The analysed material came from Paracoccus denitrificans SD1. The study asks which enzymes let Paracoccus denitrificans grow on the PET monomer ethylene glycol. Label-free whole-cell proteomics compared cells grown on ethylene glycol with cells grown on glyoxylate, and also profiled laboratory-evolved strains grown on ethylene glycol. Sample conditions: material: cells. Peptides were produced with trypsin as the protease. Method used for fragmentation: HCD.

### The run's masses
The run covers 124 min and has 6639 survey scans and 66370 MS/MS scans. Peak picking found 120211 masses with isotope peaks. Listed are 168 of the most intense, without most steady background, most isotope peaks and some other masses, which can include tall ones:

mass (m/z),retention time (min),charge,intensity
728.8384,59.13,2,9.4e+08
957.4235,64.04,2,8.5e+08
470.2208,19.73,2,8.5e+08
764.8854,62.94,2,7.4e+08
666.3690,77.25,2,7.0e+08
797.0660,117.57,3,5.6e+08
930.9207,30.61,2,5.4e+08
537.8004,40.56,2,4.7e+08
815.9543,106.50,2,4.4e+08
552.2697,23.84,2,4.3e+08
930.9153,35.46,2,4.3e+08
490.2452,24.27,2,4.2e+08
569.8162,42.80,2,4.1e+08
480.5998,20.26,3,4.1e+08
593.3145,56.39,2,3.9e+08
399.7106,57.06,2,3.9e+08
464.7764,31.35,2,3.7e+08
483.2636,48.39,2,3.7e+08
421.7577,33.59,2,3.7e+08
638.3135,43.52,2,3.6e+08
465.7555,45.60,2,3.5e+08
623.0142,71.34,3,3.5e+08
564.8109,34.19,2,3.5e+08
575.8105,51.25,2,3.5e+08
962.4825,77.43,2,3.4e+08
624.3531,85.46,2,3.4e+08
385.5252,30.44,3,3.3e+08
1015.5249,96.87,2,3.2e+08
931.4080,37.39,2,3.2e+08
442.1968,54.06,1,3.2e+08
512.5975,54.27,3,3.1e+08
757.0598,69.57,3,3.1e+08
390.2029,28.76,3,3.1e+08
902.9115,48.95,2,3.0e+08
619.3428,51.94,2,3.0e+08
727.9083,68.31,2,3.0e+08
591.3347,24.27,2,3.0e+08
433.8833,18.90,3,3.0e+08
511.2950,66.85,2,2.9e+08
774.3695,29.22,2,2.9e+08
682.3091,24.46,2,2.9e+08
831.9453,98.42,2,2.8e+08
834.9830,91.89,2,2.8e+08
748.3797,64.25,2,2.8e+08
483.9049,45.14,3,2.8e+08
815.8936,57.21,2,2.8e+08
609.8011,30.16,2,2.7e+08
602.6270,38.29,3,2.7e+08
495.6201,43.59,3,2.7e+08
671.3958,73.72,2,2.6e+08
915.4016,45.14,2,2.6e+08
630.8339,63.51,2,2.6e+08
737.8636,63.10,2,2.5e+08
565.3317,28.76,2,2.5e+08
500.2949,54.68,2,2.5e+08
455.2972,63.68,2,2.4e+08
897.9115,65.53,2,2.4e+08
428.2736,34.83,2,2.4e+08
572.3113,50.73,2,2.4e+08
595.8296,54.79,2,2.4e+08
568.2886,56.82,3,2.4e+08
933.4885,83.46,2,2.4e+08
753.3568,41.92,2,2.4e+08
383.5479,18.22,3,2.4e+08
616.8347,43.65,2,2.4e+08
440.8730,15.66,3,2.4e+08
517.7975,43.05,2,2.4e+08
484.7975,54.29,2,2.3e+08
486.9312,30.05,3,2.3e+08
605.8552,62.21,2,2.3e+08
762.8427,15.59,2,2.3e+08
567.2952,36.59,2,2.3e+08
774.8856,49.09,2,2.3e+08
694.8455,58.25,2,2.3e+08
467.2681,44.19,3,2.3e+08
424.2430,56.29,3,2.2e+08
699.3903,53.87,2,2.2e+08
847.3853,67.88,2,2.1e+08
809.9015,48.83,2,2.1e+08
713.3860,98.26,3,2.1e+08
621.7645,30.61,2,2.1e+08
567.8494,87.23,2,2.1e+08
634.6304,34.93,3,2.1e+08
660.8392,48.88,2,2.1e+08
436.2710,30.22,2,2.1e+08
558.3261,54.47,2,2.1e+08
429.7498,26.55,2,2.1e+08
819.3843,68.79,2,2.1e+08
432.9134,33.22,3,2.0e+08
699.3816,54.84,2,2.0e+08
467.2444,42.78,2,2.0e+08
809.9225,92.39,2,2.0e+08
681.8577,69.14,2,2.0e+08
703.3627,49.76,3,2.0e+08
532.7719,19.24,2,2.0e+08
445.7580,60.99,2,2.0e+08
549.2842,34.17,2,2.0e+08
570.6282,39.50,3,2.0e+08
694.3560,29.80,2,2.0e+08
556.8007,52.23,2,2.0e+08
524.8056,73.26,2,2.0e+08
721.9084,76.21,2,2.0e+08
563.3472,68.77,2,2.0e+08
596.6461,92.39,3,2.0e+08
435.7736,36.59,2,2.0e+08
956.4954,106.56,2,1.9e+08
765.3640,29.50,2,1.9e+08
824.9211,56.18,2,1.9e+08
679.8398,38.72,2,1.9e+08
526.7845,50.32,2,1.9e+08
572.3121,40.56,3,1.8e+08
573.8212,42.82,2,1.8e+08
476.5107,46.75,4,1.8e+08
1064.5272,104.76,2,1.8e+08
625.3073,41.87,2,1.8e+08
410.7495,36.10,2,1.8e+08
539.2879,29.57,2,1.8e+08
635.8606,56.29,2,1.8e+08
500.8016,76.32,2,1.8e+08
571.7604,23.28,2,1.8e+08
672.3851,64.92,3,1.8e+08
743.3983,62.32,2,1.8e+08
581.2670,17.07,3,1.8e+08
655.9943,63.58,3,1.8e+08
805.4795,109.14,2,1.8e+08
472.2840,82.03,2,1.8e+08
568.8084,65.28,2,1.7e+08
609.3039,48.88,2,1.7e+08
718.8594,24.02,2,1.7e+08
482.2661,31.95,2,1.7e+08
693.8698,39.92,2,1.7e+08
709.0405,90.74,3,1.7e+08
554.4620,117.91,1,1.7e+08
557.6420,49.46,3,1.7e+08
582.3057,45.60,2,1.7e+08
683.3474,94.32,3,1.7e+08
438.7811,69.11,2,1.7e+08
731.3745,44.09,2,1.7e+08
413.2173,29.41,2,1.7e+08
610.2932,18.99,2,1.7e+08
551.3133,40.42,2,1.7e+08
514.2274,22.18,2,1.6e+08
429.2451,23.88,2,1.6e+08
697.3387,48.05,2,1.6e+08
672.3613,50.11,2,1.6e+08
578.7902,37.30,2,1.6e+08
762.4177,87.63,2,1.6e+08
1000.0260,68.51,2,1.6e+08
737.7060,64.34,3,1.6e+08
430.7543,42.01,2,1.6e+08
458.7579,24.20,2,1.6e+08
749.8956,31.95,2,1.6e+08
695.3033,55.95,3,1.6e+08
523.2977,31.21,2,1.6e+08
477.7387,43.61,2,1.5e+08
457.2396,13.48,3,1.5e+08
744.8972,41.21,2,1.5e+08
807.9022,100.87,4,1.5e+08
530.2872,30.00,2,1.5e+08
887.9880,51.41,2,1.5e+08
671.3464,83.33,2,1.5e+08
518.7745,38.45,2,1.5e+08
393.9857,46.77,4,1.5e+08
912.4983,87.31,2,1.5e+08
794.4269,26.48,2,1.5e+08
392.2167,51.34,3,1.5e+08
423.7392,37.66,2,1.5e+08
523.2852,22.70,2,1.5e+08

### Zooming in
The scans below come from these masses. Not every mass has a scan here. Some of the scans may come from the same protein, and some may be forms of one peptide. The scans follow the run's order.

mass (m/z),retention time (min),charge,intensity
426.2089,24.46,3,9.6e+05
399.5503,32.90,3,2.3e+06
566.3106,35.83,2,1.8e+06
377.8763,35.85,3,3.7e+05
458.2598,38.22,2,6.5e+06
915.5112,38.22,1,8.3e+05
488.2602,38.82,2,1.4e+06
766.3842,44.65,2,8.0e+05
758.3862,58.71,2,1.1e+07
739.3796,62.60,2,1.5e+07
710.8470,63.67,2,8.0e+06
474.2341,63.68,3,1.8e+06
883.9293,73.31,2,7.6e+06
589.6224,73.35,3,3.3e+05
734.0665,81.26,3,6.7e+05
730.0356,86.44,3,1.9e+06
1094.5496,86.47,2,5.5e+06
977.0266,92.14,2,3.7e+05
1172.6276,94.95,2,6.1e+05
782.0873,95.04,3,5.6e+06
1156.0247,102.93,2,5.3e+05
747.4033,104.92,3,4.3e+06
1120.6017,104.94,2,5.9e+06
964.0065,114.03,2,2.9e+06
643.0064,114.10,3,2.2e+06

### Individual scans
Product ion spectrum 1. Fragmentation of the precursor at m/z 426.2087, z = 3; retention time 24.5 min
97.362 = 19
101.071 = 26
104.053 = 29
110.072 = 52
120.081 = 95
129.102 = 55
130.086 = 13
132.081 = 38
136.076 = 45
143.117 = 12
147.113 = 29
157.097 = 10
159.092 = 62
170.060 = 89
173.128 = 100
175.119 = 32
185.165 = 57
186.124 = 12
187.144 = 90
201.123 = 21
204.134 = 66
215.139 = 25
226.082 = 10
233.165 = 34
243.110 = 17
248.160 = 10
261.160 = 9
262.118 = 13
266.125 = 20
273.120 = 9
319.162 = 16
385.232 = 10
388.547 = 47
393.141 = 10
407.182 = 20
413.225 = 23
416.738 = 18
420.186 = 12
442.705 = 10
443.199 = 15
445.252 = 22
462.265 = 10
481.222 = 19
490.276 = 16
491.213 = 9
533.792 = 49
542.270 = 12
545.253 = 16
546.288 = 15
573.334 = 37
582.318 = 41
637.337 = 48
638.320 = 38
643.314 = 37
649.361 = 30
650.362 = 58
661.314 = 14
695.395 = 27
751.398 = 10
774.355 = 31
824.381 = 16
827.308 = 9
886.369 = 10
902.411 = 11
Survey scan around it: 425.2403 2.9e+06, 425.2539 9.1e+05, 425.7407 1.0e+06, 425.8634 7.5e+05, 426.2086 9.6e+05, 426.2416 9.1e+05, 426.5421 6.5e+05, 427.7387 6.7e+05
Fragment ions: 101.071 -> imm. Q; 104.053 -> imm. M; 110.072 -> imm. H; 120.081 -> imm. F; 175.119 -> y1; 233.165 -> a2; 261.160 -> b2; 413.225 -> y3; 442.705 -> y7-18^2; 443.199 -> y7-17^2; 542.270 -> y4; 643.314 -> y5; 774.355 -> y6; 902.411 -> y7
Leading candidate: IFNQMTETHR
Chance of being right: 99%
Further peaks fit a co-eluting peptide: WAGHYDGGIDGK/3 at m/z 425.86, with 147.113 -> y1; 204.134 -> y2; 319.162 -> y3; 546.288 -> y6; 661.314 -> y7; 824.381 -> y8

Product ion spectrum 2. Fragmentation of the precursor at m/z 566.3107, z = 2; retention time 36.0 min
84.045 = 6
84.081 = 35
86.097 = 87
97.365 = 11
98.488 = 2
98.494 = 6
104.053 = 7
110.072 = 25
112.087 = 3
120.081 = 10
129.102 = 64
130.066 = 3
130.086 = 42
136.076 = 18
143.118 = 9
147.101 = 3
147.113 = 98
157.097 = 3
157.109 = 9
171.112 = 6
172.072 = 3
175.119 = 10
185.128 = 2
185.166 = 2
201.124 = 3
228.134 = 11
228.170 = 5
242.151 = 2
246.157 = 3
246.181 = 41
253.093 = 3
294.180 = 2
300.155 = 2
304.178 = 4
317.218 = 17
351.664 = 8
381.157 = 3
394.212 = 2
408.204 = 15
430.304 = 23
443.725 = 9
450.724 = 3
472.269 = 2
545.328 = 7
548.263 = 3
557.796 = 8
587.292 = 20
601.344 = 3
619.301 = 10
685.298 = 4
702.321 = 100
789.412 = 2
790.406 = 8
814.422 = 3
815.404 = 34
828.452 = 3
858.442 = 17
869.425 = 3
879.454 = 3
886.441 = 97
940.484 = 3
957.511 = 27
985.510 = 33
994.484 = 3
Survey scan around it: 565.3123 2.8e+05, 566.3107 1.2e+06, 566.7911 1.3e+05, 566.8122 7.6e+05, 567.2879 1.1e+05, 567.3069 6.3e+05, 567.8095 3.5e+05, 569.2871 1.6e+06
Fragment ions: 84.081 -> imm. K-17; 86.097 -> imm. L/I; 112.087 -> imm. R-17; 120.081 -> imm. F; 129.102 -> y1-18; 130.086 -> y1-17; 143.118 -> int. AV-28; 147.113 -> y1; 171.112 -> int. AV; 185.128 -> int. IA; 228.170 -> y2-18; 246.181 -> y2; 300.155 -> int. DIA; 304.178 -> b2; 317.218 -> y3; 351.664 -> b6^2; 408.204 -> b7^2; 430.304 -> y4; 443.725 -> b8^2; 472.269 -> b4; 545.328 -> y5; 557.796 -> precursor-17^2; 587.292 -> b5; 685.298 -> b6-17; 702.321 -> b6; 815.404 -> b7; 828.452 -> y8; 858.442 -> a8; 886.441 -> b8; 957.511 -> y9-18; 985.510 -> b9
Leading candidate: RFPADDIAVK
Chance of being right: 99%

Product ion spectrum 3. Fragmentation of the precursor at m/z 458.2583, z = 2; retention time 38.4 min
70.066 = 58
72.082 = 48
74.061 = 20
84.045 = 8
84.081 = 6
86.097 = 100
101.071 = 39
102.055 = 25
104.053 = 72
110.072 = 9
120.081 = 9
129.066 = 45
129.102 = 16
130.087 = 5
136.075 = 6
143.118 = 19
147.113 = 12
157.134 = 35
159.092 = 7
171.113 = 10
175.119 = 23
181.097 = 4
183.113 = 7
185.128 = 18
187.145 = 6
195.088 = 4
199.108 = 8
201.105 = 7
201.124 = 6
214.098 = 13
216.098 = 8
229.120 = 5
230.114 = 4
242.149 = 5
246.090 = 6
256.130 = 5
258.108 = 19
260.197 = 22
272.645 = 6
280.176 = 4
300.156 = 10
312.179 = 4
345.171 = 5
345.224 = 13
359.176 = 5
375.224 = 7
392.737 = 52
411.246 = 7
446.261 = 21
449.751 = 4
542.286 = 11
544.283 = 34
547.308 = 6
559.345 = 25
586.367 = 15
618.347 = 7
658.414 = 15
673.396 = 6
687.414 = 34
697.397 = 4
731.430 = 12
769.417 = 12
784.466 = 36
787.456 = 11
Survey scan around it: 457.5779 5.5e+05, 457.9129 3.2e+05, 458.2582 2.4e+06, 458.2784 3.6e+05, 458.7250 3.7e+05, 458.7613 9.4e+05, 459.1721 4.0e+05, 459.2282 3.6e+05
Fragment ions: 72.082 -> imm. V; 84.045 -> imm. E-18; 84.081 -> imm. K-17; 86.097 -> imm. L/I; 101.071 -> a2; 102.055 -> imm. E; 129.066 -> b2; 129.102 -> y1-18; 130.087 -> y1-17; 147.113 -> y1; 230.114 -> a3; 258.108 -> b3; 260.197 -> y2; 280.176 -> y5^2; 300.156 -> int. AEV; 375.224 -> y3; 446.261 -> y4; 449.751 -> precursor-17^2; 559.345 -> y5; 658.414 -> y6; 787.456 -> y7
Leading candidate: GAEVIADLK
Chance of being right: 90%

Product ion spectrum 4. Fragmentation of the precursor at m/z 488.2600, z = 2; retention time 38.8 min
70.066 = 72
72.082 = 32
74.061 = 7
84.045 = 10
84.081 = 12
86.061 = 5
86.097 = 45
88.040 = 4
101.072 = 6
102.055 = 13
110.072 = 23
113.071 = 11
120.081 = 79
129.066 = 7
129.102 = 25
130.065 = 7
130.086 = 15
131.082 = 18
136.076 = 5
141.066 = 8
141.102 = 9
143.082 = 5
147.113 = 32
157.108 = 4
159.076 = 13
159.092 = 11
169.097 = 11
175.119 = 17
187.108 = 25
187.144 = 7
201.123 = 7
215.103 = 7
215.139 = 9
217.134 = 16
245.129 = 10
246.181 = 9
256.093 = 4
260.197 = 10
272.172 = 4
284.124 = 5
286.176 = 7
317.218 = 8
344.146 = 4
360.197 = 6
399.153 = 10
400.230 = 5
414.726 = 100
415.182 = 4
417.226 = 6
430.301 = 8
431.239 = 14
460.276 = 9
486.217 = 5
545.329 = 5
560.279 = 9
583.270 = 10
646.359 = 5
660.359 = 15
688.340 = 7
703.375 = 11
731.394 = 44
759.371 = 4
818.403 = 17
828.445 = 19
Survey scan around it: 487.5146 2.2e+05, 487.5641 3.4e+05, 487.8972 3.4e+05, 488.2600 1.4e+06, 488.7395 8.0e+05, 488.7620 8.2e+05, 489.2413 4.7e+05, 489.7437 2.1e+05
Against scan 2, this peptide measures about 156.10 Da lighter. Recurring here: that scan's y1, y2, y3, y4, y5 and y8.
Fragment ions: 70.066 -> imm. P; 72.082 -> imm. V; 84.081 -> imm. K-17; 86.097 -> imm. L/I; 88.040 -> imm. D; 120.081 -> imm. F; 129.102 -> y1-18; 130.086 -> y1-17; 141.102 -> int. PA-28; 147.113 -> y1; 169.097 -> int. PA; 217.134 -> a2; 245.129 -> b2; 246.181 -> y2; 284.124 -> int. PAD; 317.218 -> y3; 344.146 -> int. DDI; 399.153 -> int. PADD; 414.726 -> y8^2; 415.182 -> int. ADDI; 430.301 -> y4; 545.329 -> y5; 583.270 -> int. PADDIA; 660.359 -> y6; 731.394 -> y7; 828.445 -> y8
Leading candidate: FPADDIAVK
Chance of being right: 99%
Further peaks fit a co-eluting peptide: GTDGWAELK/2 at m/z 488.74, with 159.076 -> b2; 260.197 -> y2; 460.276 -> y4; 646.359 -> y5; 703.375 -> y6; 818.403 -> y7

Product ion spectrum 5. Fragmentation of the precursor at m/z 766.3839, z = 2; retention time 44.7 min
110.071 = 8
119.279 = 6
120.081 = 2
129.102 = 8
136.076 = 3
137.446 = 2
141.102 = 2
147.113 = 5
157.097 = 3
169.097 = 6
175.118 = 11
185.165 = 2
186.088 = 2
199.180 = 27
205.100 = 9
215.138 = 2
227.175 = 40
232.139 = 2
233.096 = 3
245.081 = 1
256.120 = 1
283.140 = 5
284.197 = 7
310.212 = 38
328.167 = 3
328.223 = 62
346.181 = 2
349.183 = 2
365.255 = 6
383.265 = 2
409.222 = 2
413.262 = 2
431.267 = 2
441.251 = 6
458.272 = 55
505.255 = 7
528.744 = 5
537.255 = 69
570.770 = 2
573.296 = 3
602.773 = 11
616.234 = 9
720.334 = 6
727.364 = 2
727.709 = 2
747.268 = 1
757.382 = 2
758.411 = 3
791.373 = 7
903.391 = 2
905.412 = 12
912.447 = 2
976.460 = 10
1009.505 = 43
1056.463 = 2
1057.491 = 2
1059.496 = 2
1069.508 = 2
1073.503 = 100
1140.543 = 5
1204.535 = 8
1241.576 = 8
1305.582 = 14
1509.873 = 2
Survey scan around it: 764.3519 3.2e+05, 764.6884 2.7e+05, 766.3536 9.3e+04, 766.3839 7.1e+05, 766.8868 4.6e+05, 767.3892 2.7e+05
Fragment ions: 141.102 -> int. PA-28; 169.097 -> int. PA; 175.118 -> y1; 186.088 -> int. AN; 199.180 -> a2; 205.100 -> int. TM-28; 215.138 -> int. LT; 227.175 -> b2; 233.096 -> int. TM; 283.140 -> int. PAN; 310.212 -> b3-18; 328.167 -> int. LTM-18; 328.223 -> b3; 346.181 -> int. LTM; 441.251 -> b4-18; 458.272 -> y4; 505.255 -> y10-64^2; 528.744 -> y10-17^2; 537.255 -> y10^2; 573.296 -> y5; 602.773 -> y11^2; 616.234 -> int. PANAM(ox)D; 720.334 -> y6; 757.382 -> precursor-18^2; 791.373 -> y7; 905.412 -> y8; 912.447 -> y9-64; 1009.505 -> y10-64; 1073.503 -> y10; 1140.543 -> y11-64; 1204.535 -> y11; 1305.582 -> y12
Leading candidate: ILTMPANAM(ox)DPSVR
Chance of being right: 99%

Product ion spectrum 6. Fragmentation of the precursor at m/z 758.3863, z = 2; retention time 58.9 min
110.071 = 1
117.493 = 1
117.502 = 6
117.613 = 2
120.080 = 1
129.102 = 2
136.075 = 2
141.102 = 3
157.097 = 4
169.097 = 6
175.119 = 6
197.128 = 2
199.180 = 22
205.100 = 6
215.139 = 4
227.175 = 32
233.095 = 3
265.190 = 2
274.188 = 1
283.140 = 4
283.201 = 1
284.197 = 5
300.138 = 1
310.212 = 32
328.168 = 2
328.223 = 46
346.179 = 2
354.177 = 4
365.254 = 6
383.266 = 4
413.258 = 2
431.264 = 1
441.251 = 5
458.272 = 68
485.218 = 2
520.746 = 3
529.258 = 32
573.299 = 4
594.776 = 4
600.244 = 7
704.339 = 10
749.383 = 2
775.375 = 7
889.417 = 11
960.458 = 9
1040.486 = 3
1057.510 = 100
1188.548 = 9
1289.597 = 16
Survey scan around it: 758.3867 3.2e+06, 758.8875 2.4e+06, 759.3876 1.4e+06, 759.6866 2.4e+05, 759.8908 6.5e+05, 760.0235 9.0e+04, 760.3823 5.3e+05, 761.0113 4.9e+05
Compared with scan 5, the neutral mass is about 16.00 Da lighter. Recurring here: scan 5's b2, b3, y1, y4 and y5. Shifted by that mass, divided by the ion's charge: that scan's y6 to 704.339, y7 to 775.375, y8 to 889.417, y10 to 1057.510, y10^2 to 529.258.
Fragment ions: 141.102 -> int. PA-28; 169.097 -> int. PA; 175.119 -> y1; 197.128 -> int. LT-18; 199.180 -> a2; 205.100 -> int. TM-28; 215.139 -> int. LT; 227.175 -> b2; 233.095 -> int. TM; 274.188 -> y2; 283.140 -> int. PAN; 300.138 -> int. MPA; 310.212 -> b3-18; 328.168 -> int. LTM-18; 328.223 -> b3; 346.179 -> int. LTM; 354.177 -> int. PANA; 441.251 -> b4-18; 458.272 -> y4; 485.218 -> int. PANAM; 520.746 -> y10-17^2; 529.258 -> y10^2; 573.299 -> y5; 594.776 -> y11^2; 600.244 -> int. PANAMD; 704.339 -> y6; 749.383 -> precursor-18^2; 775.375 -> y7; 889.417 -> y8; 960.458 -> y9; 1040.486 -> b10-18; 1057.510 -> y10; 1188.548 -> y11; 1289.597 -> y12
Leading candidate: ILTMPANAMDPSVR
Chance of being right: 99%

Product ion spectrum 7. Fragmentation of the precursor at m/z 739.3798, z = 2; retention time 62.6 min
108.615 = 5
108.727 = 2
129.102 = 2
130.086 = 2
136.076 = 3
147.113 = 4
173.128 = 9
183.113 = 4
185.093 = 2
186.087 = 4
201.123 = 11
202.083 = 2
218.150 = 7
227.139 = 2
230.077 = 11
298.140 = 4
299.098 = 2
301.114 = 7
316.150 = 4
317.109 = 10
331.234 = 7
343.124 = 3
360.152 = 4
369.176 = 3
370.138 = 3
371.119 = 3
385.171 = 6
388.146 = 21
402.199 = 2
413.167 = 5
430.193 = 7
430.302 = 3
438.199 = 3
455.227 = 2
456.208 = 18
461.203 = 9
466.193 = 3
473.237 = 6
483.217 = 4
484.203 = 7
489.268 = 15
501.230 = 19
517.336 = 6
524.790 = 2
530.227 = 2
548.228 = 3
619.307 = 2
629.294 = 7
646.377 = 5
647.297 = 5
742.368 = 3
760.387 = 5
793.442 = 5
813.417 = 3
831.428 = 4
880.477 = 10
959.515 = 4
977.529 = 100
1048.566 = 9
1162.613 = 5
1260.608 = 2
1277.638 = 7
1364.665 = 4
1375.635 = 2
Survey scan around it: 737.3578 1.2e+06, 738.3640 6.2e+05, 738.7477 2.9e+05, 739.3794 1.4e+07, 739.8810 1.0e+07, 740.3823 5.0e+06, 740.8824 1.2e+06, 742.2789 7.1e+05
Fragment ions: 129.102 -> y1-18; 130.086 -> y1-17; 147.113 -> y1; 173.128 -> a2; 183.113 -> b2-18; 185.093 -> int. PS; 186.087 -> int. NA; 201.123 -> b2; 202.083 -> int. DN-28; 218.150 -> y2; 230.077 -> int. DN; 298.140 -> b3-18; 299.098 -> int. SDN-18; 301.114 -> int. DNA; 316.150 -> b3; 317.109 -> int. SDN; 331.234 -> y3; 388.146 -> int. SDNA; 402.199 -> a4; 413.167 -> b4-17; 430.193 -> b4; 430.302 -> y4; 461.203 -> int. PSFE; 473.237 -> a5; 483.217 -> b5-18; 484.203 -> b5-17; 489.268 -> y9^2; 501.230 -> b5; 517.336 -> y5; 524.790 -> y10^2; 646.377 -> y6; 793.442 -> y7; 880.477 -> y8; 959.515 -> y9-18; 977.529 -> y9; 1048.566 -> y10; 1162.613 -> y11; 1260.608 -> b12; 1277.638 -> y12; 1364.665 -> y13
Leading candidate: LSDNAPSFESVLAK
Chance of being right: 99%

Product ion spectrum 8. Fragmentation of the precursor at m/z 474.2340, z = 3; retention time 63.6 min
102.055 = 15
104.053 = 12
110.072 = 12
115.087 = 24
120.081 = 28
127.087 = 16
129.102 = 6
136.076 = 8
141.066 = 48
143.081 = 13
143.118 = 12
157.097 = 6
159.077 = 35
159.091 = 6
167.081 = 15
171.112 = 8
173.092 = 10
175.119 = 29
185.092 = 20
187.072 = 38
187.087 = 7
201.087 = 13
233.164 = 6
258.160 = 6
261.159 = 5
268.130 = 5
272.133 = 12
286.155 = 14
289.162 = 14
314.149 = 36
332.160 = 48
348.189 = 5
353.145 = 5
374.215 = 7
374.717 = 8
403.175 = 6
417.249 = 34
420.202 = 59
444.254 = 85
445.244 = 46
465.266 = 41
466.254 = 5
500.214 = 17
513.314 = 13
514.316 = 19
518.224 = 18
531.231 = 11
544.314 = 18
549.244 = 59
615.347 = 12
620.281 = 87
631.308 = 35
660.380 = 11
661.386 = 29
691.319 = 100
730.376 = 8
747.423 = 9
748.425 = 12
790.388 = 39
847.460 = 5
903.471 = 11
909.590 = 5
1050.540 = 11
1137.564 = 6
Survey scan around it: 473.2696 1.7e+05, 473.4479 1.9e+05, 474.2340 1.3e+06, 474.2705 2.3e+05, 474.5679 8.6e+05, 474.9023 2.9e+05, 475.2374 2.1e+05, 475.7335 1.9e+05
Fragment ions: 102.055 -> imm. E; 104.053 -> imm. M; 115.087 -> int. AA-28; 120.081 -> imm. F; 143.081 -> int. AA; 143.118 -> int. VA-28; 157.097 -> int. PS-28; 159.077 -> a2; 167.081 -> int. PS-18; 171.112 -> int. VA; 173.092 -> int. AE-28; 175.119 -> y1; 185.092 -> int. PS; 187.072 -> b2; 201.087 -> int. AE; 233.164 -> int. FI-28; 261.159 -> int. FI; 272.133 -> y2-17; 289.162 -> y2; 314.149 -> int. PSF-18; 332.160 -> int. PSF; 348.189 -> int. SFI; 353.145 -> b4-18; 403.175 -> y3-17; 420.202 -> y3; 445.244 -> int. PSFI; 500.214 -> b5-18; 518.224 -> b5; 531.231 -> y4-18; 544.314 -> int. PSFIV; 549.244 -> y4; 615.347 -> int. PSFIVA; 620.281 -> y5; 631.308 -> b6; 691.319 -> y6; 730.376 -> b7; 790.388 -> y7; 903.471 -> y8; 1050.540 -> y9; 1137.564 -> y10
Leading candidate: ADPSFIVAAEMNR
Chance of being right: 99%

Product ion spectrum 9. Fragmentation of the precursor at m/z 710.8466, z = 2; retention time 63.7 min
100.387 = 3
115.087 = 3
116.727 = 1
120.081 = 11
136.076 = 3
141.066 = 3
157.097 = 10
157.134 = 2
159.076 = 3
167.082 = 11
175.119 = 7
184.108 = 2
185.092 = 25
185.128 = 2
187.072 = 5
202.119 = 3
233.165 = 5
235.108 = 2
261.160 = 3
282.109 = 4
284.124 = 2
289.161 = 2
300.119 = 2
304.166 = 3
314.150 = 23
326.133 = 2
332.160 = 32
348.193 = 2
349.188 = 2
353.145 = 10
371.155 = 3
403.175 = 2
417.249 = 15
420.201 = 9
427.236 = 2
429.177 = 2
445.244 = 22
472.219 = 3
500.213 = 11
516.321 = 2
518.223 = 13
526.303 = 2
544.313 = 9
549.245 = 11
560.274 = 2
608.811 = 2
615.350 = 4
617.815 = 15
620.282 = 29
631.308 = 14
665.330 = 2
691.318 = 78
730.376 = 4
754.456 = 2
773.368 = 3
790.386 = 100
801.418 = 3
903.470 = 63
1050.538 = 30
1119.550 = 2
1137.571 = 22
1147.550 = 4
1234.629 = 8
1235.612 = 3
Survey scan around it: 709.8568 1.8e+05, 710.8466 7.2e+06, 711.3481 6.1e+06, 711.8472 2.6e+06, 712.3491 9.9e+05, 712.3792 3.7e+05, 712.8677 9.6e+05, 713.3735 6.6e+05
The same neutral mass as scan 8, in a different charge state and at about the same time. Recurring here: that scan's y3, y4, y5, y6, y7, y8, y9 and y10.
Fragment ions: 120.081 -> imm. F; 157.097 -> int. PS-28; 159.076 -> a2; 167.082 -> int. PS-18; 175.119 -> y1; 185.092 -> int. PS; 187.072 -> b2; 233.165 -> int. FI-28; 235.108 -> int. SF; 261.160 -> int. FI; 282.109 -> int. DPS-18; 284.124 -> b3; 289.161 -> y2; 300.119 -> int. DPS; 314.150 -> int. PSF-18; 332.160 -> int. PSF; 348.193 -> int. SFI; 353.145 -> b4-18; 371.155 -> b4; 403.175 -> y3-17; 420.201 -> y3; 445.244 -> int. PSFI; 500.213 -> b5-18; 518.223 -> b5; 544.313 -> int. PSFIV; 549.245 -> y4; 608.811 -> y11-18^2; 615.350 -> int. PSFIVA; 617.815 -> y11^2; 620.282 -> y5; 631.308 -> b6; 691.318 -> y6; 730.376 -> b7; 790.386 -> y7; 801.418 -> b8; 903.470 -> y8; 1050.538 -> y9; 1137.571 -> y10; 1234.629 -> y11
Leading candidate: ADPSFIVAAEMNR
Chance of being right: 99%

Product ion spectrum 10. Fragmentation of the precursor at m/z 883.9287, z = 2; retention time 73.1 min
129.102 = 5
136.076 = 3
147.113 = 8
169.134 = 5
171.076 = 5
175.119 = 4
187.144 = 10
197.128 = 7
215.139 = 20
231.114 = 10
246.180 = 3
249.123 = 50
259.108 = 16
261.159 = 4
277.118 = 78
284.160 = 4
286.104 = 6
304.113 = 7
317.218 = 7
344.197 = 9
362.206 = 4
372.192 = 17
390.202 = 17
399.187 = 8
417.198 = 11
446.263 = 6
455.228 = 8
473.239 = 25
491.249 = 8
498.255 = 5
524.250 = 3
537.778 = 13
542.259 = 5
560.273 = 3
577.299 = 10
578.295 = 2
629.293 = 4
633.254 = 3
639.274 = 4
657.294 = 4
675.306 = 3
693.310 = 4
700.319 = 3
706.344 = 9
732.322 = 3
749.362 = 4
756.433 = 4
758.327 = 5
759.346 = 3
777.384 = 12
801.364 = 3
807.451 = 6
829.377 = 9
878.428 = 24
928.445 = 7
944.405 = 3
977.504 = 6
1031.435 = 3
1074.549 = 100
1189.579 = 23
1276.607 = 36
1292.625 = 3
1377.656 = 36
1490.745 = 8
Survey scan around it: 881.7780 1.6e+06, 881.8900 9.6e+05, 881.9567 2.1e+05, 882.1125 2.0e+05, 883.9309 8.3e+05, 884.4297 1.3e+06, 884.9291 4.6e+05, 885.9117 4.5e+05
Fragment ions: 129.102 -> y1-18; 147.113 -> y1; 169.134 -> int. PV-28; 187.144 -> int. LT-28; 197.128 -> int. PV; 215.139 -> int. LT; 246.180 -> y2; 249.123 -> a2; 259.108 -> b2-18; 261.159 -> int. FL; 277.118 -> b2; 286.104 -> int. TSD-18; 304.113 -> int. TSD; 317.218 -> y3; 362.206 -> a3; 372.192 -> b3-18; 390.202 -> b3; 399.187 -> int. SDPV; 417.198 -> int. LTSD; 446.263 -> y4; 473.239 -> b4-18; 491.249 -> b4; 498.255 -> int. PVTAE; 537.778 -> y10^2; 560.273 -> b5-18; 577.299 -> y5; 629.293 -> int. PVTAEM; 693.310 -> b6; 706.344 -> y6; 777.384 -> y7; 878.428 -> y8; 977.504 -> y9; 1074.549 -> y10; 1189.579 -> y11; 1276.607 -> y12; 1377.656 -> y13; 1490.745 -> y14
Leading candidate: EFLTSDPVTAEMEAVK
Chance of being right: 99%

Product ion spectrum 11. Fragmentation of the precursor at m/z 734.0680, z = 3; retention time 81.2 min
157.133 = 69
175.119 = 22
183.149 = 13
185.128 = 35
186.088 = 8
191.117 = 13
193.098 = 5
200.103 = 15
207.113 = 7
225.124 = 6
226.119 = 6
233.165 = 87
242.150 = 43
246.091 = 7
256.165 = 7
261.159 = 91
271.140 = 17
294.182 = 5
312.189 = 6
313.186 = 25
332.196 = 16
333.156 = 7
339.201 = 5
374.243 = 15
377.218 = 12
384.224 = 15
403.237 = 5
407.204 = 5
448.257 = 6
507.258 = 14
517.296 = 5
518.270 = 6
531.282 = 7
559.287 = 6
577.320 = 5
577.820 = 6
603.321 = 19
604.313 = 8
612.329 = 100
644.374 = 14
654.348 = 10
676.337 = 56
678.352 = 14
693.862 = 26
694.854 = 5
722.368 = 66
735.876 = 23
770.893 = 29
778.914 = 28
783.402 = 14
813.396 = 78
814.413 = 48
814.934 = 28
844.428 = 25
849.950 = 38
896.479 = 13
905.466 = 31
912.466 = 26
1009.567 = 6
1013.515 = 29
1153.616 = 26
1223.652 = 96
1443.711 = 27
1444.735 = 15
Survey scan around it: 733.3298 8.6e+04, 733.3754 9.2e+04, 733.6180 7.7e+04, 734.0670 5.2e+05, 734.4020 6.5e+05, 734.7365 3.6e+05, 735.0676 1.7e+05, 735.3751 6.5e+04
Fragment ions: 157.133 -> int. AI-28; 175.119 -> y1; 185.128 -> int. AI; 186.088 -> int. GQ; 200.103 -> int. QA; 233.165 -> a2; 242.150 -> int. IQ; 256.165 -> int. AAI; 261.159 -> b2; 271.140 -> int. QAA; 294.182 -> int. PLT-18; 312.189 -> int. PLT; 313.186 -> int. IQA; 374.243 -> b3; 384.224 -> int. IQAA; 407.204 -> y8^2; 507.258 -> y10^2; 518.270 -> y5; 603.321 -> y12-18^2; 612.329 -> y12^2; 644.374 -> b6; 676.337 -> y7; 693.862 -> y13^2; 722.368 -> y14^2; 778.914 -> y15^2; 813.396 -> y8; 849.950 -> y17^2; 905.466 -> y18-17^2; 912.466 -> y9; 1013.515 -> y10; 1223.652 -> y12
Leading candidate: FLIQAAIGYPLTVHGTGGQTR
Chance of being right: 99%

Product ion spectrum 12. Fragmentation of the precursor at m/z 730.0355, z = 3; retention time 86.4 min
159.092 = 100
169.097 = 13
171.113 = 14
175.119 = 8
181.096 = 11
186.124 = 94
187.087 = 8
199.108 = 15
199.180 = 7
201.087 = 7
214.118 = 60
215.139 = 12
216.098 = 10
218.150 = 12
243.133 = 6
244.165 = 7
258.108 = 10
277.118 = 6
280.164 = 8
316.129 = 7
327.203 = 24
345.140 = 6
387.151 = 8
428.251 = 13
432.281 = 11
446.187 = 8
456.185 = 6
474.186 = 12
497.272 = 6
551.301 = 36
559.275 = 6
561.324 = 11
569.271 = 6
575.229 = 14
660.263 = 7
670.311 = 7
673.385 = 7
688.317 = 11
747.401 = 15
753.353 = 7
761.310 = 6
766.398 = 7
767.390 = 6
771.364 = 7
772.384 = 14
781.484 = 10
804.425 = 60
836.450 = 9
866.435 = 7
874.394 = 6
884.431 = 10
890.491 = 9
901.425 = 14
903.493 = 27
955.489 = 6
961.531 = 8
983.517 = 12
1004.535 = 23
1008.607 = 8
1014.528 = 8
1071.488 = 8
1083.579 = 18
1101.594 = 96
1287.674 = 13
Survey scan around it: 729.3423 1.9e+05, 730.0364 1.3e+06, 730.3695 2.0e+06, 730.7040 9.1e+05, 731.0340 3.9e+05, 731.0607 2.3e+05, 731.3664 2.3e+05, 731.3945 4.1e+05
Fragment ions: 159.092 -> imm. W; 171.113 -> int. PT-28; 181.096 -> int. PT-18; 186.124 -> a2; 199.108 -> int. PT; 214.118 -> b2; 215.139 -> int. IT; 216.098 -> int. SQ; 218.150 -> y2; 258.108 -> int. QE; 316.129 -> int. EW; 327.203 -> b3; 345.140 -> int. SQE; 387.151 -> int. QEE; 428.251 -> b4; 432.281 -> y4; 446.187 -> int. TSQE; 474.186 -> int. SQEE; 497.272 -> b5-18; 551.301 -> y10^2; 561.324 -> y5; 747.401 -> y6; 772.384 -> b7; 804.425 -> y7; 901.425 -> b8; 903.493 -> y8; 1004.535 -> y9; 1083.579 -> y10-18; 1101.594 -> y10; 1287.674 -> y11
Leading candidate: NVITSQEEWPTVGWETIAK
Chance of being right: 99%

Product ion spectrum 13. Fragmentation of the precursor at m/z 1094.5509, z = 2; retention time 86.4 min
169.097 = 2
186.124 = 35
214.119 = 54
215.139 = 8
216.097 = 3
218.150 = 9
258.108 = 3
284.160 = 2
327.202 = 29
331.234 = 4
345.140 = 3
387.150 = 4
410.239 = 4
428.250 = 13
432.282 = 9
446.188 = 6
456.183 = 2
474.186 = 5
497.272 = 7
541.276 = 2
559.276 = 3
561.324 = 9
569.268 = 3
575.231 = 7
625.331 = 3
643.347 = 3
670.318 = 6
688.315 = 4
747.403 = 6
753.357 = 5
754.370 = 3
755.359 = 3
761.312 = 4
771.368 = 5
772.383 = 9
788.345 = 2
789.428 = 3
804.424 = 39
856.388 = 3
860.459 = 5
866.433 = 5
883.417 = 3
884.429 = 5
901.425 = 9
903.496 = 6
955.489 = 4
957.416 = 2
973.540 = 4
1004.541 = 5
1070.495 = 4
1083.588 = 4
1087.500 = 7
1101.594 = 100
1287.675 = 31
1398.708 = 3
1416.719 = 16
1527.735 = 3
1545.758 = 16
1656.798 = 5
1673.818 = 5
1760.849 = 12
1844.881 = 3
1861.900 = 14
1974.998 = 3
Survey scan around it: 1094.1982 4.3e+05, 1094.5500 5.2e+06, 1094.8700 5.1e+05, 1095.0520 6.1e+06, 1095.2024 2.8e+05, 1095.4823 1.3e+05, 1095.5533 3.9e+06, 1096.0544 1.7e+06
The same neutral mass as scan 12, in a different charge state and at about the same time. Shared peaks include that scan's y4, y5, y6, y7, y8, y9, y10 and y11.
Fragment ions: 186.124 -> a2; 214.119 -> b2; 215.139 -> int. IT; 216.097 -> int. SQ; 218.150 -> y2; 258.108 -> int. QE; 327.202 -> b3; 331.234 -> y3; 345.140 -> int. SQE; 387.150 -> int. QEE; 410.239 -> b4-18; 428.250 -> b4; 432.282 -> y4; 446.188 -> int. TSQE; 474.186 -> int. SQEE; 497.272 -> b5-18; 541.276 -> int. PTVGW; 561.324 -> y5; 625.331 -> b6-18; 643.347 -> b6; 670.318 -> int. PTVGWE; 747.403 -> y6; 754.370 -> b7-18; 755.359 -> b7-17; 772.383 -> b7; 804.424 -> y7; 883.417 -> b8-18; 901.425 -> b8; 903.496 -> y8; 1004.541 -> y9; 1083.588 -> y10-18; 1087.500 -> b9; 1101.594 -> y10; 1287.675 -> y11; 1398.708 -> y12-18; 1416.719 -> y12; 1527.735 -> y13-18; 1545.758 -> y13; 1656.798 -> y14-17; 1673.818 -> y14; 1760.849 -> y15; 1844.881 -> y16-17; 1861.900 -> y16
Leading candidate: NVITSQEEWPTVGWETIAK
Chance of being right: 99%

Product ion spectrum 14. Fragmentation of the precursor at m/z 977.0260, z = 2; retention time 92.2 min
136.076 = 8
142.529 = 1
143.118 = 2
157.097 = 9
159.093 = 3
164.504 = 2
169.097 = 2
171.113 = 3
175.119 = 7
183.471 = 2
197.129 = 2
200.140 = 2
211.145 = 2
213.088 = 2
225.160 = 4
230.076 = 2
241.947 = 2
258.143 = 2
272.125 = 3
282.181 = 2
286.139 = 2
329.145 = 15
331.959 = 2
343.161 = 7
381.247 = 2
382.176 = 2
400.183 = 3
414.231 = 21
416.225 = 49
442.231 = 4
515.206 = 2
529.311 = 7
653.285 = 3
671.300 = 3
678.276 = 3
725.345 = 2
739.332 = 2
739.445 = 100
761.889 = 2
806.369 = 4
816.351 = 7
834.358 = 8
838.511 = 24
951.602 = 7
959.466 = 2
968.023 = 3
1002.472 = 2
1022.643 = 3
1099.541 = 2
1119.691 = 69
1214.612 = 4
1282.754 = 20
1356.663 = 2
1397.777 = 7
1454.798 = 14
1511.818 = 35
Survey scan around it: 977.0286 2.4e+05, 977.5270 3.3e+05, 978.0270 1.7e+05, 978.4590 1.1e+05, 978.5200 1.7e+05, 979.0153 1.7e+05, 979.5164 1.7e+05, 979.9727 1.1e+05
Fragment ions: 136.076 -> imm. Y; 143.118 -> int. GI-28; 157.097 -> b2; 169.097 -> int. PA; 171.113 -> int. GI; 175.119 -> y1; 197.129 -> int. VP; 211.145 -> int. PL; 230.076 -> int. GGD; 272.125 -> b3; 282.181 -> int. PAI; 286.139 -> int. DGI; 329.145 -> b4; 343.161 -> int. DGIG; 381.247 -> int. PAIV; 416.225 -> y4; 442.231 -> b5; 529.311 -> y5; 653.285 -> b8-18; 671.300 -> b8; 739.445 -> y7; 806.369 -> a9; 816.351 -> b9-18; 834.358 -> b9; 838.511 -> y8; 951.602 -> y9; 968.023 -> precursor-18^2; 1022.643 -> y10; 1119.691 -> y11; 1214.612 -> b13; 1282.754 -> y12; 1397.777 -> y13; 1454.798 -> y14; 1511.818 -> y15
Leading candidate: GVDGIGGDYPAIVPLLPSGR
Chance of being right: 99%

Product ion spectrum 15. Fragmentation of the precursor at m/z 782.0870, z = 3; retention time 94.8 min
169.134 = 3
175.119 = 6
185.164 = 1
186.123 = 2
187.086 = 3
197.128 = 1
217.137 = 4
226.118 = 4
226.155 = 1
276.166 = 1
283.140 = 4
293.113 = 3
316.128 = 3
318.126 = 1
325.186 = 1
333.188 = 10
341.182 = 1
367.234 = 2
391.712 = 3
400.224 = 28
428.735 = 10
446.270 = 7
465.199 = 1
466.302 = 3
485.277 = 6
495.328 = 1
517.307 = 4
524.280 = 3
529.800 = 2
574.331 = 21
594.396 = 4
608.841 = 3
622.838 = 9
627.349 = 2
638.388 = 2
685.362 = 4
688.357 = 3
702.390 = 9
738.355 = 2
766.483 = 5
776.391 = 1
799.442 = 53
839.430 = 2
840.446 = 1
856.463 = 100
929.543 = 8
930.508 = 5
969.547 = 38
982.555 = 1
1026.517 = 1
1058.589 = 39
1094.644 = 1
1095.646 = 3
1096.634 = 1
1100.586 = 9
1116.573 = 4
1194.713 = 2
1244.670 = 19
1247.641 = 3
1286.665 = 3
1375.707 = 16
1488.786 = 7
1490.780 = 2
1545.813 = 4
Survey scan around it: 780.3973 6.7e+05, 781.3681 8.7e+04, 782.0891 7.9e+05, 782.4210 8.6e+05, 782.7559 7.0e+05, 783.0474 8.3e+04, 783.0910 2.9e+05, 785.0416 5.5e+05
Fragment ions: 175.119 -> y1; 226.118 -> int. PQ; 226.155 -> b2; 276.166 -> y2; 283.140 -> int. GPQ; 293.113 -> int. YE; 316.128 -> int. EW; 318.126 -> int. WM; 333.188 -> y3; 367.234 -> int. PGLV; 391.712 -> y8-17^2; 400.224 -> y8^2; 428.735 -> y9^2; 446.270 -> y4; 465.199 -> int. TAYE; 466.302 -> int. PGLVV; 485.277 -> y10^2; 495.328 -> b5; 517.307 -> y5; 524.280 -> int. PQGAIG; 529.800 -> b10^2; 574.331 -> y6; 594.396 -> b6; 622.838 -> b11^2; 685.362 -> y7-17; 688.357 -> b12^2; 702.390 -> y7; 766.483 -> b8; 799.442 -> y8; 839.430 -> y9-17; 856.463 -> y9; 929.543 -> b9; 969.547 -> y10; 1058.589 -> b10; 1100.586 -> y11; 1244.670 -> b11; 1286.665 -> y12; 1375.707 -> b12; 1488.786 -> b13; 1545.813 -> b14
Leading candidate: KPGLVVTAYEWMIGPQGAIGTR
Chance of being right: 99%

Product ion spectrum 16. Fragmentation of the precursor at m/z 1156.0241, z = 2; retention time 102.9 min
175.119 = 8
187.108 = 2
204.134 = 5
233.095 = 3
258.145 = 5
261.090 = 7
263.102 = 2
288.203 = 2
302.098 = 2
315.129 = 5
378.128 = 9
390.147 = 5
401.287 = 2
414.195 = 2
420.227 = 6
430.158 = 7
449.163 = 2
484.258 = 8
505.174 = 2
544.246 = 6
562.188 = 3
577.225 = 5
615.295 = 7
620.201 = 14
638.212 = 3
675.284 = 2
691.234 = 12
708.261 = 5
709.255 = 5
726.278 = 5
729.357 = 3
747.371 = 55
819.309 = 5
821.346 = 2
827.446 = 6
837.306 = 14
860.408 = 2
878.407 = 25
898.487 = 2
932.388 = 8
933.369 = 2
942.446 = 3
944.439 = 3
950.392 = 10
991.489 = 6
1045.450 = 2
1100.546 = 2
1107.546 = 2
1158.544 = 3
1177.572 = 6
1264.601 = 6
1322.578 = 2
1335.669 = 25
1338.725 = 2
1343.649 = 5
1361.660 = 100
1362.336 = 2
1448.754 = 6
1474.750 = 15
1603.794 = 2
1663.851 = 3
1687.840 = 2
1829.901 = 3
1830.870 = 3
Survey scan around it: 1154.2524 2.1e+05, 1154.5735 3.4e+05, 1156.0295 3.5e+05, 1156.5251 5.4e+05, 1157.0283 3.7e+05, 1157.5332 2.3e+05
Fragment ions: 187.108 -> y2-17; 204.134 -> y2; 233.095 -> a2; 261.090 -> b2; 263.102 -> int. FD; 302.098 -> int. DDA; 315.129 -> int. DAQ; 378.128 -> int. FDD; 390.147 -> b3-18; 420.227 -> y4; 430.158 -> int. DDAQ; 449.163 -> int. FDDA; 484.258 -> int. IPSW; 505.174 -> b4-18; 544.246 -> int. PTECI; 615.295 -> int. PSWIM; 620.201 -> b5-18; 638.212 -> b5; 691.234 -> b6-18; 709.255 -> b6; 729.357 -> y7-18; 747.371 -> y7; 837.306 -> b7; 860.408 -> y8-18; 878.407 -> y8; 932.388 -> b8-18; 933.369 -> b8-17; 950.392 -> b8; 991.489 -> y9; 1177.572 -> y10; 1264.601 -> y11; 1343.649 -> y12-18; 1361.660 -> y12; 1474.750 -> y13
Leading candidate: EMFDDAQIPSWIMPTECIGK
Chance of being right: 90%

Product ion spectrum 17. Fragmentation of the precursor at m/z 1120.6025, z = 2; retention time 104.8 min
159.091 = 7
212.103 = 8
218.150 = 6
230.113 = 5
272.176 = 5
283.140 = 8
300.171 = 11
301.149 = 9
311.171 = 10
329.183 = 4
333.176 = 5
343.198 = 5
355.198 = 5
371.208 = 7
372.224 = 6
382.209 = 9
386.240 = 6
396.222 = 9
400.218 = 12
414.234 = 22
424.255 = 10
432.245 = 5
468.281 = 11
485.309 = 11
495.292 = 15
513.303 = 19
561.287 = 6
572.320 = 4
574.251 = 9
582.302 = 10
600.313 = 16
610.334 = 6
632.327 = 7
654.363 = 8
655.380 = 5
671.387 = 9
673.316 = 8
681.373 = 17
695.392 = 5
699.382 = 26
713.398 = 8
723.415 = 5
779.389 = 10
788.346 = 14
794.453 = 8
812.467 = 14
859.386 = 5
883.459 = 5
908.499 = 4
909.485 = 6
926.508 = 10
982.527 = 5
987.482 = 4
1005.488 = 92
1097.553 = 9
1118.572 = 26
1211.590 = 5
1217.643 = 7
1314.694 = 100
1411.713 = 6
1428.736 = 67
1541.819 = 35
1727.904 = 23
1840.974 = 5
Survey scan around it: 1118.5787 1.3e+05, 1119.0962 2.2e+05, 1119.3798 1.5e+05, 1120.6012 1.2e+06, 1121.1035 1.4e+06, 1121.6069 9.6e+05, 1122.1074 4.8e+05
Fragment ions: 159.091 -> imm. W; 212.103 -> int. NP; 218.150 -> y2; 230.113 -> int. AGT; 272.176 -> int. LW-28; 300.171 -> int. LW; 301.149 -> int. AGTA; 311.171 -> b4-18; 329.183 -> b4; 333.176 -> y3; 343.198 -> int. GTAL; 371.208 -> int. ALW; 372.224 -> a5; 382.209 -> b5-18; 400.218 -> b5; 414.234 -> y4-18; 424.255 -> int. INPV; 432.245 -> y4; 485.309 -> a6; 495.292 -> b6-18; 513.303 -> b6; 561.287 -> y5; 574.251 -> int. PEFAE; 600.313 -> y11-18^2; 632.327 -> y6; 671.387 -> a7; 673.316 -> int. PEFAEV; 681.373 -> b7-18; 699.382 -> b7; 779.389 -> y7; 794.453 -> b8-18; 812.467 -> b8; 908.499 -> b9-18; 909.485 -> b9-17; 926.508 -> b9; 987.482 -> y9-18; 1005.488 -> y9; 1118.572 -> y10; 1217.643 -> y11; 1314.694 -> y12; 1411.713 -> y13-17; 1428.736 -> y13; 1541.819 -> y14; 1727.904 -> y15; 1840.974 -> y16
Leading candidate: VAGTALWINPVLPEFAEVDAK
Chance of being right: 99%

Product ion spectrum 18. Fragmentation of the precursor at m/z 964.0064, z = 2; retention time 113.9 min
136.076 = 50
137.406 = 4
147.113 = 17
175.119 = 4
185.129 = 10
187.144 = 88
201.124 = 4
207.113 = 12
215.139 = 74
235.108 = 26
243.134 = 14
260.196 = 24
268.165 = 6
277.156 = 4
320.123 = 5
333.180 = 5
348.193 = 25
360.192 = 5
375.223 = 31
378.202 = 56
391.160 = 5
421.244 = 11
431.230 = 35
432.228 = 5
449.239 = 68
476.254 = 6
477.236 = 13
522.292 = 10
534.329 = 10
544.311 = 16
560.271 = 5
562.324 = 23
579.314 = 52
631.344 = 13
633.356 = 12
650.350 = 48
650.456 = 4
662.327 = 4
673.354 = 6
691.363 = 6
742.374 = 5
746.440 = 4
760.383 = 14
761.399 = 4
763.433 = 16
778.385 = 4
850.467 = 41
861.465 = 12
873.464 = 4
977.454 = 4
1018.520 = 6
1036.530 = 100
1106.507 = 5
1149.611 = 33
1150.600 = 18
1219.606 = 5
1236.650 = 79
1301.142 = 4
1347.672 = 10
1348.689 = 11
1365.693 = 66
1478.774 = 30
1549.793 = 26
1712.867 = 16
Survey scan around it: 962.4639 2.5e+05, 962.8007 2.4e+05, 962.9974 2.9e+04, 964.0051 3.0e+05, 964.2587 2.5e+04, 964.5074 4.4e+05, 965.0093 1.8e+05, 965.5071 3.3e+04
Fragment ions: 136.076 -> imm. Y; 147.113 -> y1; 185.129 -> int. AL; 187.144 -> a2; 201.124 -> int. SL; 207.113 -> int. YA-28; 215.139 -> b2; 235.108 -> int. YA; 243.134 -> int. LE; 260.196 -> y2; 277.156 -> int. IY; 320.123 -> int. GFD; 348.193 -> int. IYA; 360.192 -> b3-18; 375.223 -> y3; 378.202 -> b3; 391.160 -> int. AGFD; 421.244 -> a4; 431.230 -> b4-18; 449.239 -> b4; 477.236 -> int. YALE; 522.292 -> y4; 534.329 -> a5; 544.311 -> b5-18; 562.324 -> b5; 579.314 -> y5; 650.350 -> y6; 673.354 -> b6-18; 691.363 -> b6; 760.383 -> b7-18; 763.433 -> y7; 850.467 -> y8; 873.464 -> b8-18; 1018.520 -> y10-18; 1036.530 -> y10; 1149.611 -> y11; 1219.606 -> y12-17; 1236.650 -> y12; 1347.672 -> y13-18; 1348.689 -> b13; 1365.693 -> y13; 1478.774 -> y14; 1549.793 -> y15; 1712.867 -> y16
Leading candidate: TIYALESLADSLAGFDLK
Chance of being right: 99%

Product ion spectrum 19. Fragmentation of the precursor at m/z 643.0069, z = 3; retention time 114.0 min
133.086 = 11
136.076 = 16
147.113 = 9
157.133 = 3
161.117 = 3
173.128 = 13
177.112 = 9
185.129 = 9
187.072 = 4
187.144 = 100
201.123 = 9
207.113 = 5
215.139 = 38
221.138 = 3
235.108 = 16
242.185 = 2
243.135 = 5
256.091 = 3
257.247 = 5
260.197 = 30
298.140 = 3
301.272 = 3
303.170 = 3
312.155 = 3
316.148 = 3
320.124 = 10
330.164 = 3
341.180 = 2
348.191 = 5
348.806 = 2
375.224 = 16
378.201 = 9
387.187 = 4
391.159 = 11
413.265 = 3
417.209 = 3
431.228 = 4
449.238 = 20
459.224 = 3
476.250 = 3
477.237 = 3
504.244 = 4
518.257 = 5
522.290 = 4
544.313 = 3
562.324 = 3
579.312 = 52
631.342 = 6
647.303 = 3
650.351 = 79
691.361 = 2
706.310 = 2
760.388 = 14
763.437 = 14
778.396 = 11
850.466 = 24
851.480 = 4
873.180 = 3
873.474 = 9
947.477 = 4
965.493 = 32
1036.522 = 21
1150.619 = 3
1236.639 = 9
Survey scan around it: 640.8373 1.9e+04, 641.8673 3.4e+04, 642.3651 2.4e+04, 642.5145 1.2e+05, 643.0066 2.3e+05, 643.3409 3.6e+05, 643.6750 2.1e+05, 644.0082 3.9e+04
The same neutral mass as scan 18, at another charge and at about the same time. The peaks in common include scan 18's y3, y4, y5, y6, y7, y8, y10 and y12.
Fragment ions: 136.076 -> imm. Y; 147.113 -> y1; 157.133 -> int. AL-28; 173.128 -> int. SL-28; 185.129 -> int. AL; 187.072 -> int. AD; 187.144 -> a2; 201.123 -> int. SL; 207.113 -> int. YA-28; 215.139 -> b2; 235.108 -> int. YA; 242.185 -> y2-18; 243.135 -> int. LE; 260.197 -> y2; 298.140 -> int. DSL-18; 312.155 -> int. LES-18; 316.148 -> int. DSL; 320.124 -> int. GFD; 330.164 -> int. LES; 348.191 -> int. IYA; 375.224 -> y3; 378.201 -> b3; 387.187 -> int. SLAD; 391.159 -> int. AGFD; 431.228 -> b4-18; 449.238 -> b4; 477.237 -> int. YALE; 522.290 -> y4; 544.313 -> b5-18; 562.324 -> b5; 579.312 -> y5; 650.351 -> y6; 691.361 -> b6; 760.388 -> b7-18; 763.437 -> y7; 778.396 -> b7; 850.466 -> y8; 873.474 -> b8-18; 947.477 -> y9-18; 965.493 -> y9; 1036.522 -> y10; 1236.639 -> y12
Leading candidate: TIYALESLADSLAGFDLK
Chance of being right: 99%

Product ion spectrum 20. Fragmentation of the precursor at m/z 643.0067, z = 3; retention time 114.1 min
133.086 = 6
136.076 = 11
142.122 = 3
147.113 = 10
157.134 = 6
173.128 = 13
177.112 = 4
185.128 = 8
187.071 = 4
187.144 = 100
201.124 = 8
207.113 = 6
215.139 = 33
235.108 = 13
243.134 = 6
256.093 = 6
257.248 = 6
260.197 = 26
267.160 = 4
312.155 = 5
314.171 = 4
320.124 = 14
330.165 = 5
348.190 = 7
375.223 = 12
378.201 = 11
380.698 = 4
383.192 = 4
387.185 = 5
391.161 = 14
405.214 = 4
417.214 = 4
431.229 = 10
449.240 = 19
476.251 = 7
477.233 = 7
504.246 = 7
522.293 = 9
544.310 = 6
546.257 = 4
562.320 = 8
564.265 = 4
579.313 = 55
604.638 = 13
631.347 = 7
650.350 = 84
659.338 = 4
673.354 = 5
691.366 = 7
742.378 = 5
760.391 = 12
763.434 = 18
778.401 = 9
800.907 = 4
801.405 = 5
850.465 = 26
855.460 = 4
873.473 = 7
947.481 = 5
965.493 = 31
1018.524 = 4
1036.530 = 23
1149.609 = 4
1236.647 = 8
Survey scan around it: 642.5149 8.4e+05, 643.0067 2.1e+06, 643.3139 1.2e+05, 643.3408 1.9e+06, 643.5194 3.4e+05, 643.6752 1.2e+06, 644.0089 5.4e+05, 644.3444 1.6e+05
Same neutral mass as scan 18, in a different charge state and at about the same time. Shared peaks include that scan's y4, y5, y6, y7, y8, y10, y11 and y12.
Fragment ions: 136.076 -> imm. Y; 147.113 -> y1; 157.134 -> int. AL-28; 173.128 -> int. SL-28; 185.128 -> int. AL; 187.071 -> int. AD; 187.144 -> a2; 201.124 -> int. SL; 207.113 -> int. YA-28; 215.139 -> b2; 235.108 -> int. YA; 243.134 -> int. LE; 260.197 -> y2; 312.155 -> int. LES-18; 314.171 -> int. ALE; 320.124 -> int. GFD; 330.165 -> int. LES; 348.190 -> int. IYA; 375.223 -> y3; 378.201 -> b3; 387.185 -> int. SLAD; 391.161 -> int. AGFD; 431.229 -> b4-18; 449.240 -> b4; 477.233 -> int. YALE; 522.293 -> y4; 544.310 -> b5-18; 562.320 -> b5; 579.313 -> y5; 650.350 -> y6; 673.354 -> b6-18; 691.366 -> b6; 760.391 -> b7-18; 763.434 -> y7; 778.401 -> b7; 850.465 -> y8; 873.473 -> b8-18; 947.481 -> y9-18; 965.493 -> y9; 1018.524 -> y10-18; 1036.530 -> y10; 1149.609 -> y11; 1236.647 -> y12
Leading candidate: TIYALESLADSLAGFDLK
Chance of being right: 99%

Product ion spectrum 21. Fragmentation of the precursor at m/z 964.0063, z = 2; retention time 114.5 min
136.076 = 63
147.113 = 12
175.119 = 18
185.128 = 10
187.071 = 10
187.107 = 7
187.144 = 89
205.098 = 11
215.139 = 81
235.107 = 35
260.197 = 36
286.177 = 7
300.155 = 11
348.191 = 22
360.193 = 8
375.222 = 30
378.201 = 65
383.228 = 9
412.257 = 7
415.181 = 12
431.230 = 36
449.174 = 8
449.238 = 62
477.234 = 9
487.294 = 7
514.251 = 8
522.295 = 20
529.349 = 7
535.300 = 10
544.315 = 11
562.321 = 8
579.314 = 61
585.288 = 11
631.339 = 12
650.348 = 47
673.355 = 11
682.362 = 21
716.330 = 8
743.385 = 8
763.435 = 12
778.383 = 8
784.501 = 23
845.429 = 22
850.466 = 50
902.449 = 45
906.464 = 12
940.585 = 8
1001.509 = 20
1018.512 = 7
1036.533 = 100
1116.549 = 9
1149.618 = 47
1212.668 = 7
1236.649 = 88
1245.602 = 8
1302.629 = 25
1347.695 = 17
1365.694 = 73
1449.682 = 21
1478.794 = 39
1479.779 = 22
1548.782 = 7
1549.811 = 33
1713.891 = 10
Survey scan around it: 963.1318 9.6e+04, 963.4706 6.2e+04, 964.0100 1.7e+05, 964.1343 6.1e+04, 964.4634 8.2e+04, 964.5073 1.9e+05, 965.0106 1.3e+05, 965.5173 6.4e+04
The same precursor as scan 18. Shared peaks include that scan's y7, y8, y10, y11, y12, y13, y14 and y15.
Fragment ions: 136.076 -> imm. Y; 147.113 -> y1; 185.128 -> int. AL; 187.071 -> int. AD; 187.144 -> a2; 205.098 -> int. GF; 215.139 -> b2; 235.107 -> int. YA; 260.197 -> y2; 300.155 -> int. LAD; 348.191 -> int. IYA; 360.193 -> b3-18; 375.222 -> y3; 378.201 -> b3; 431.230 -> b4-18; 449.238 -> b4; 477.234 -> int. YALE; 522.295 -> y4; 544.315 -> b5-18; 562.321 -> b5; 579.314 -> y5; 650.348 -> y6; 673.355 -> b6-18; 763.435 -> y7; 850.466 -> y8; 1018.512 -> y10-18; 1036.533 -> y10; 1149.618 -> y11; 1236.649 -> y12; 1347.695 -> y13-18; 1365.694 -> y13; 1478.794 -> y14; 1549.811 -> y15
Leading candidate: TIYALESLADSLAGFDLK
Chance of being right: 99%

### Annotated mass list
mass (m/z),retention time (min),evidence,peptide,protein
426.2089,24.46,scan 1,IFNQMTETHR,UDP-sulfoquinovose synthase (A1B5V1)
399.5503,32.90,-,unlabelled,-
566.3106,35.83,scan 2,RFPADDIAVK,Periplasmic binding protein (A1B1R9)
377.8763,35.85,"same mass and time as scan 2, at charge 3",RFPADDIAVK,Periplasmic binding protein (A1B1R9)
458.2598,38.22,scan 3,GAEVIADLK,Periplasmic binding protein (A1B1R9)
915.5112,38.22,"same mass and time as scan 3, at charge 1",GAEVIADLK,Periplasmic binding protein (A1B1R9)
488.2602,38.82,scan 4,FPADDIAVK,Periplasmic binding protein (A1B1R9)
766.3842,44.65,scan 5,ILTMPANAM(ox)DPSVR,Periplasmic binding protein (A1B1R9)
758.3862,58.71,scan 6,ILTMPANAMDPSVR,Periplasmic binding protein (A1B1R9)
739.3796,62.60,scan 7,LSDNAPSFESVLAK,Periplasmic binding protein (A1B1R9)
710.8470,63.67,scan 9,ADPSFIVAAEMNR,Periplasmic binding protein (A1B1R9)
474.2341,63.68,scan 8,ADPSFIVAAEMNR,Periplasmic binding protein (A1B1R9)
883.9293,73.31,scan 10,EFLTSDPVTAEMEAVK,Periplasmic binding protein (A1B1R9)
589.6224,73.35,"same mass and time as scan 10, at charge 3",EFLTSDPVTAEMEAVK,Periplasmic binding protein (A1B1R9)
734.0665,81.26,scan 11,FLIQAAIGYPLTVHGTGGQTR,UDP-sulfoquinovose synthase (A1B5V1)
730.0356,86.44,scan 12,NVITSQEEWPTVGWETIAK,Periplasmic binding protein (A1B1R9)
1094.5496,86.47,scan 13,NVITSQEEWPTVGWETIAK,Periplasmic binding protein (A1B1R9)
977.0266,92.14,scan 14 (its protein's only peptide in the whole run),GVDGIGGDYPAIVPLLPSGR,Peptidase M24 (A1AYQ7) (rests on one peptide)
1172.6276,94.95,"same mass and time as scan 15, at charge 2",KPGLVVTAYEWMIGPQGAIGTR,Periplasmic binding protein (A1B1R9)
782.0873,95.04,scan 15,KPGLVVTAYEWMIGPQGAIGTR,Periplasmic binding protein (A1B1R9)
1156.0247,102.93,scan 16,EMFDDAQIPSWIMPTECIGK,Periplasmic binding protein (A1B1R9)
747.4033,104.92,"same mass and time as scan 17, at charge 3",VAGTALWINPVLPEFAEVDAK,Periplasmic binding protein (A1B1R9)
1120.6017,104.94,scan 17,VAGTALWINPVLPEFAEVDAK,Periplasmic binding protein (A1B1R9)
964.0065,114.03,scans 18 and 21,TIYALESLADSLAGFDLK,Periplasmic binding protein (A1B1R9)
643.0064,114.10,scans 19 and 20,TIYALESLADSLAGFDLK,Periplasmic binding protein (A1B1R9)

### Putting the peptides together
- Scans 1 and 11: 2 peptides of UDP-sulfoquinovose synthase (Pden_2811, A1B5V1). These scans cover residues 250-270 and 298-307 of its 406 residues.
- Scans 2, 3, 4, 5, 6, 7, 8, 9, 10, 12, 13, 15, 16, 17, 18, 19, 20 and 21: 12 peptides of Periplasmic binding protein (Pden_1362, A1B1R9). These scans cover residues 64-84, 88-143, 179-187, 241-272, 274-283, 285-300 and 304-335 of its 335 residues.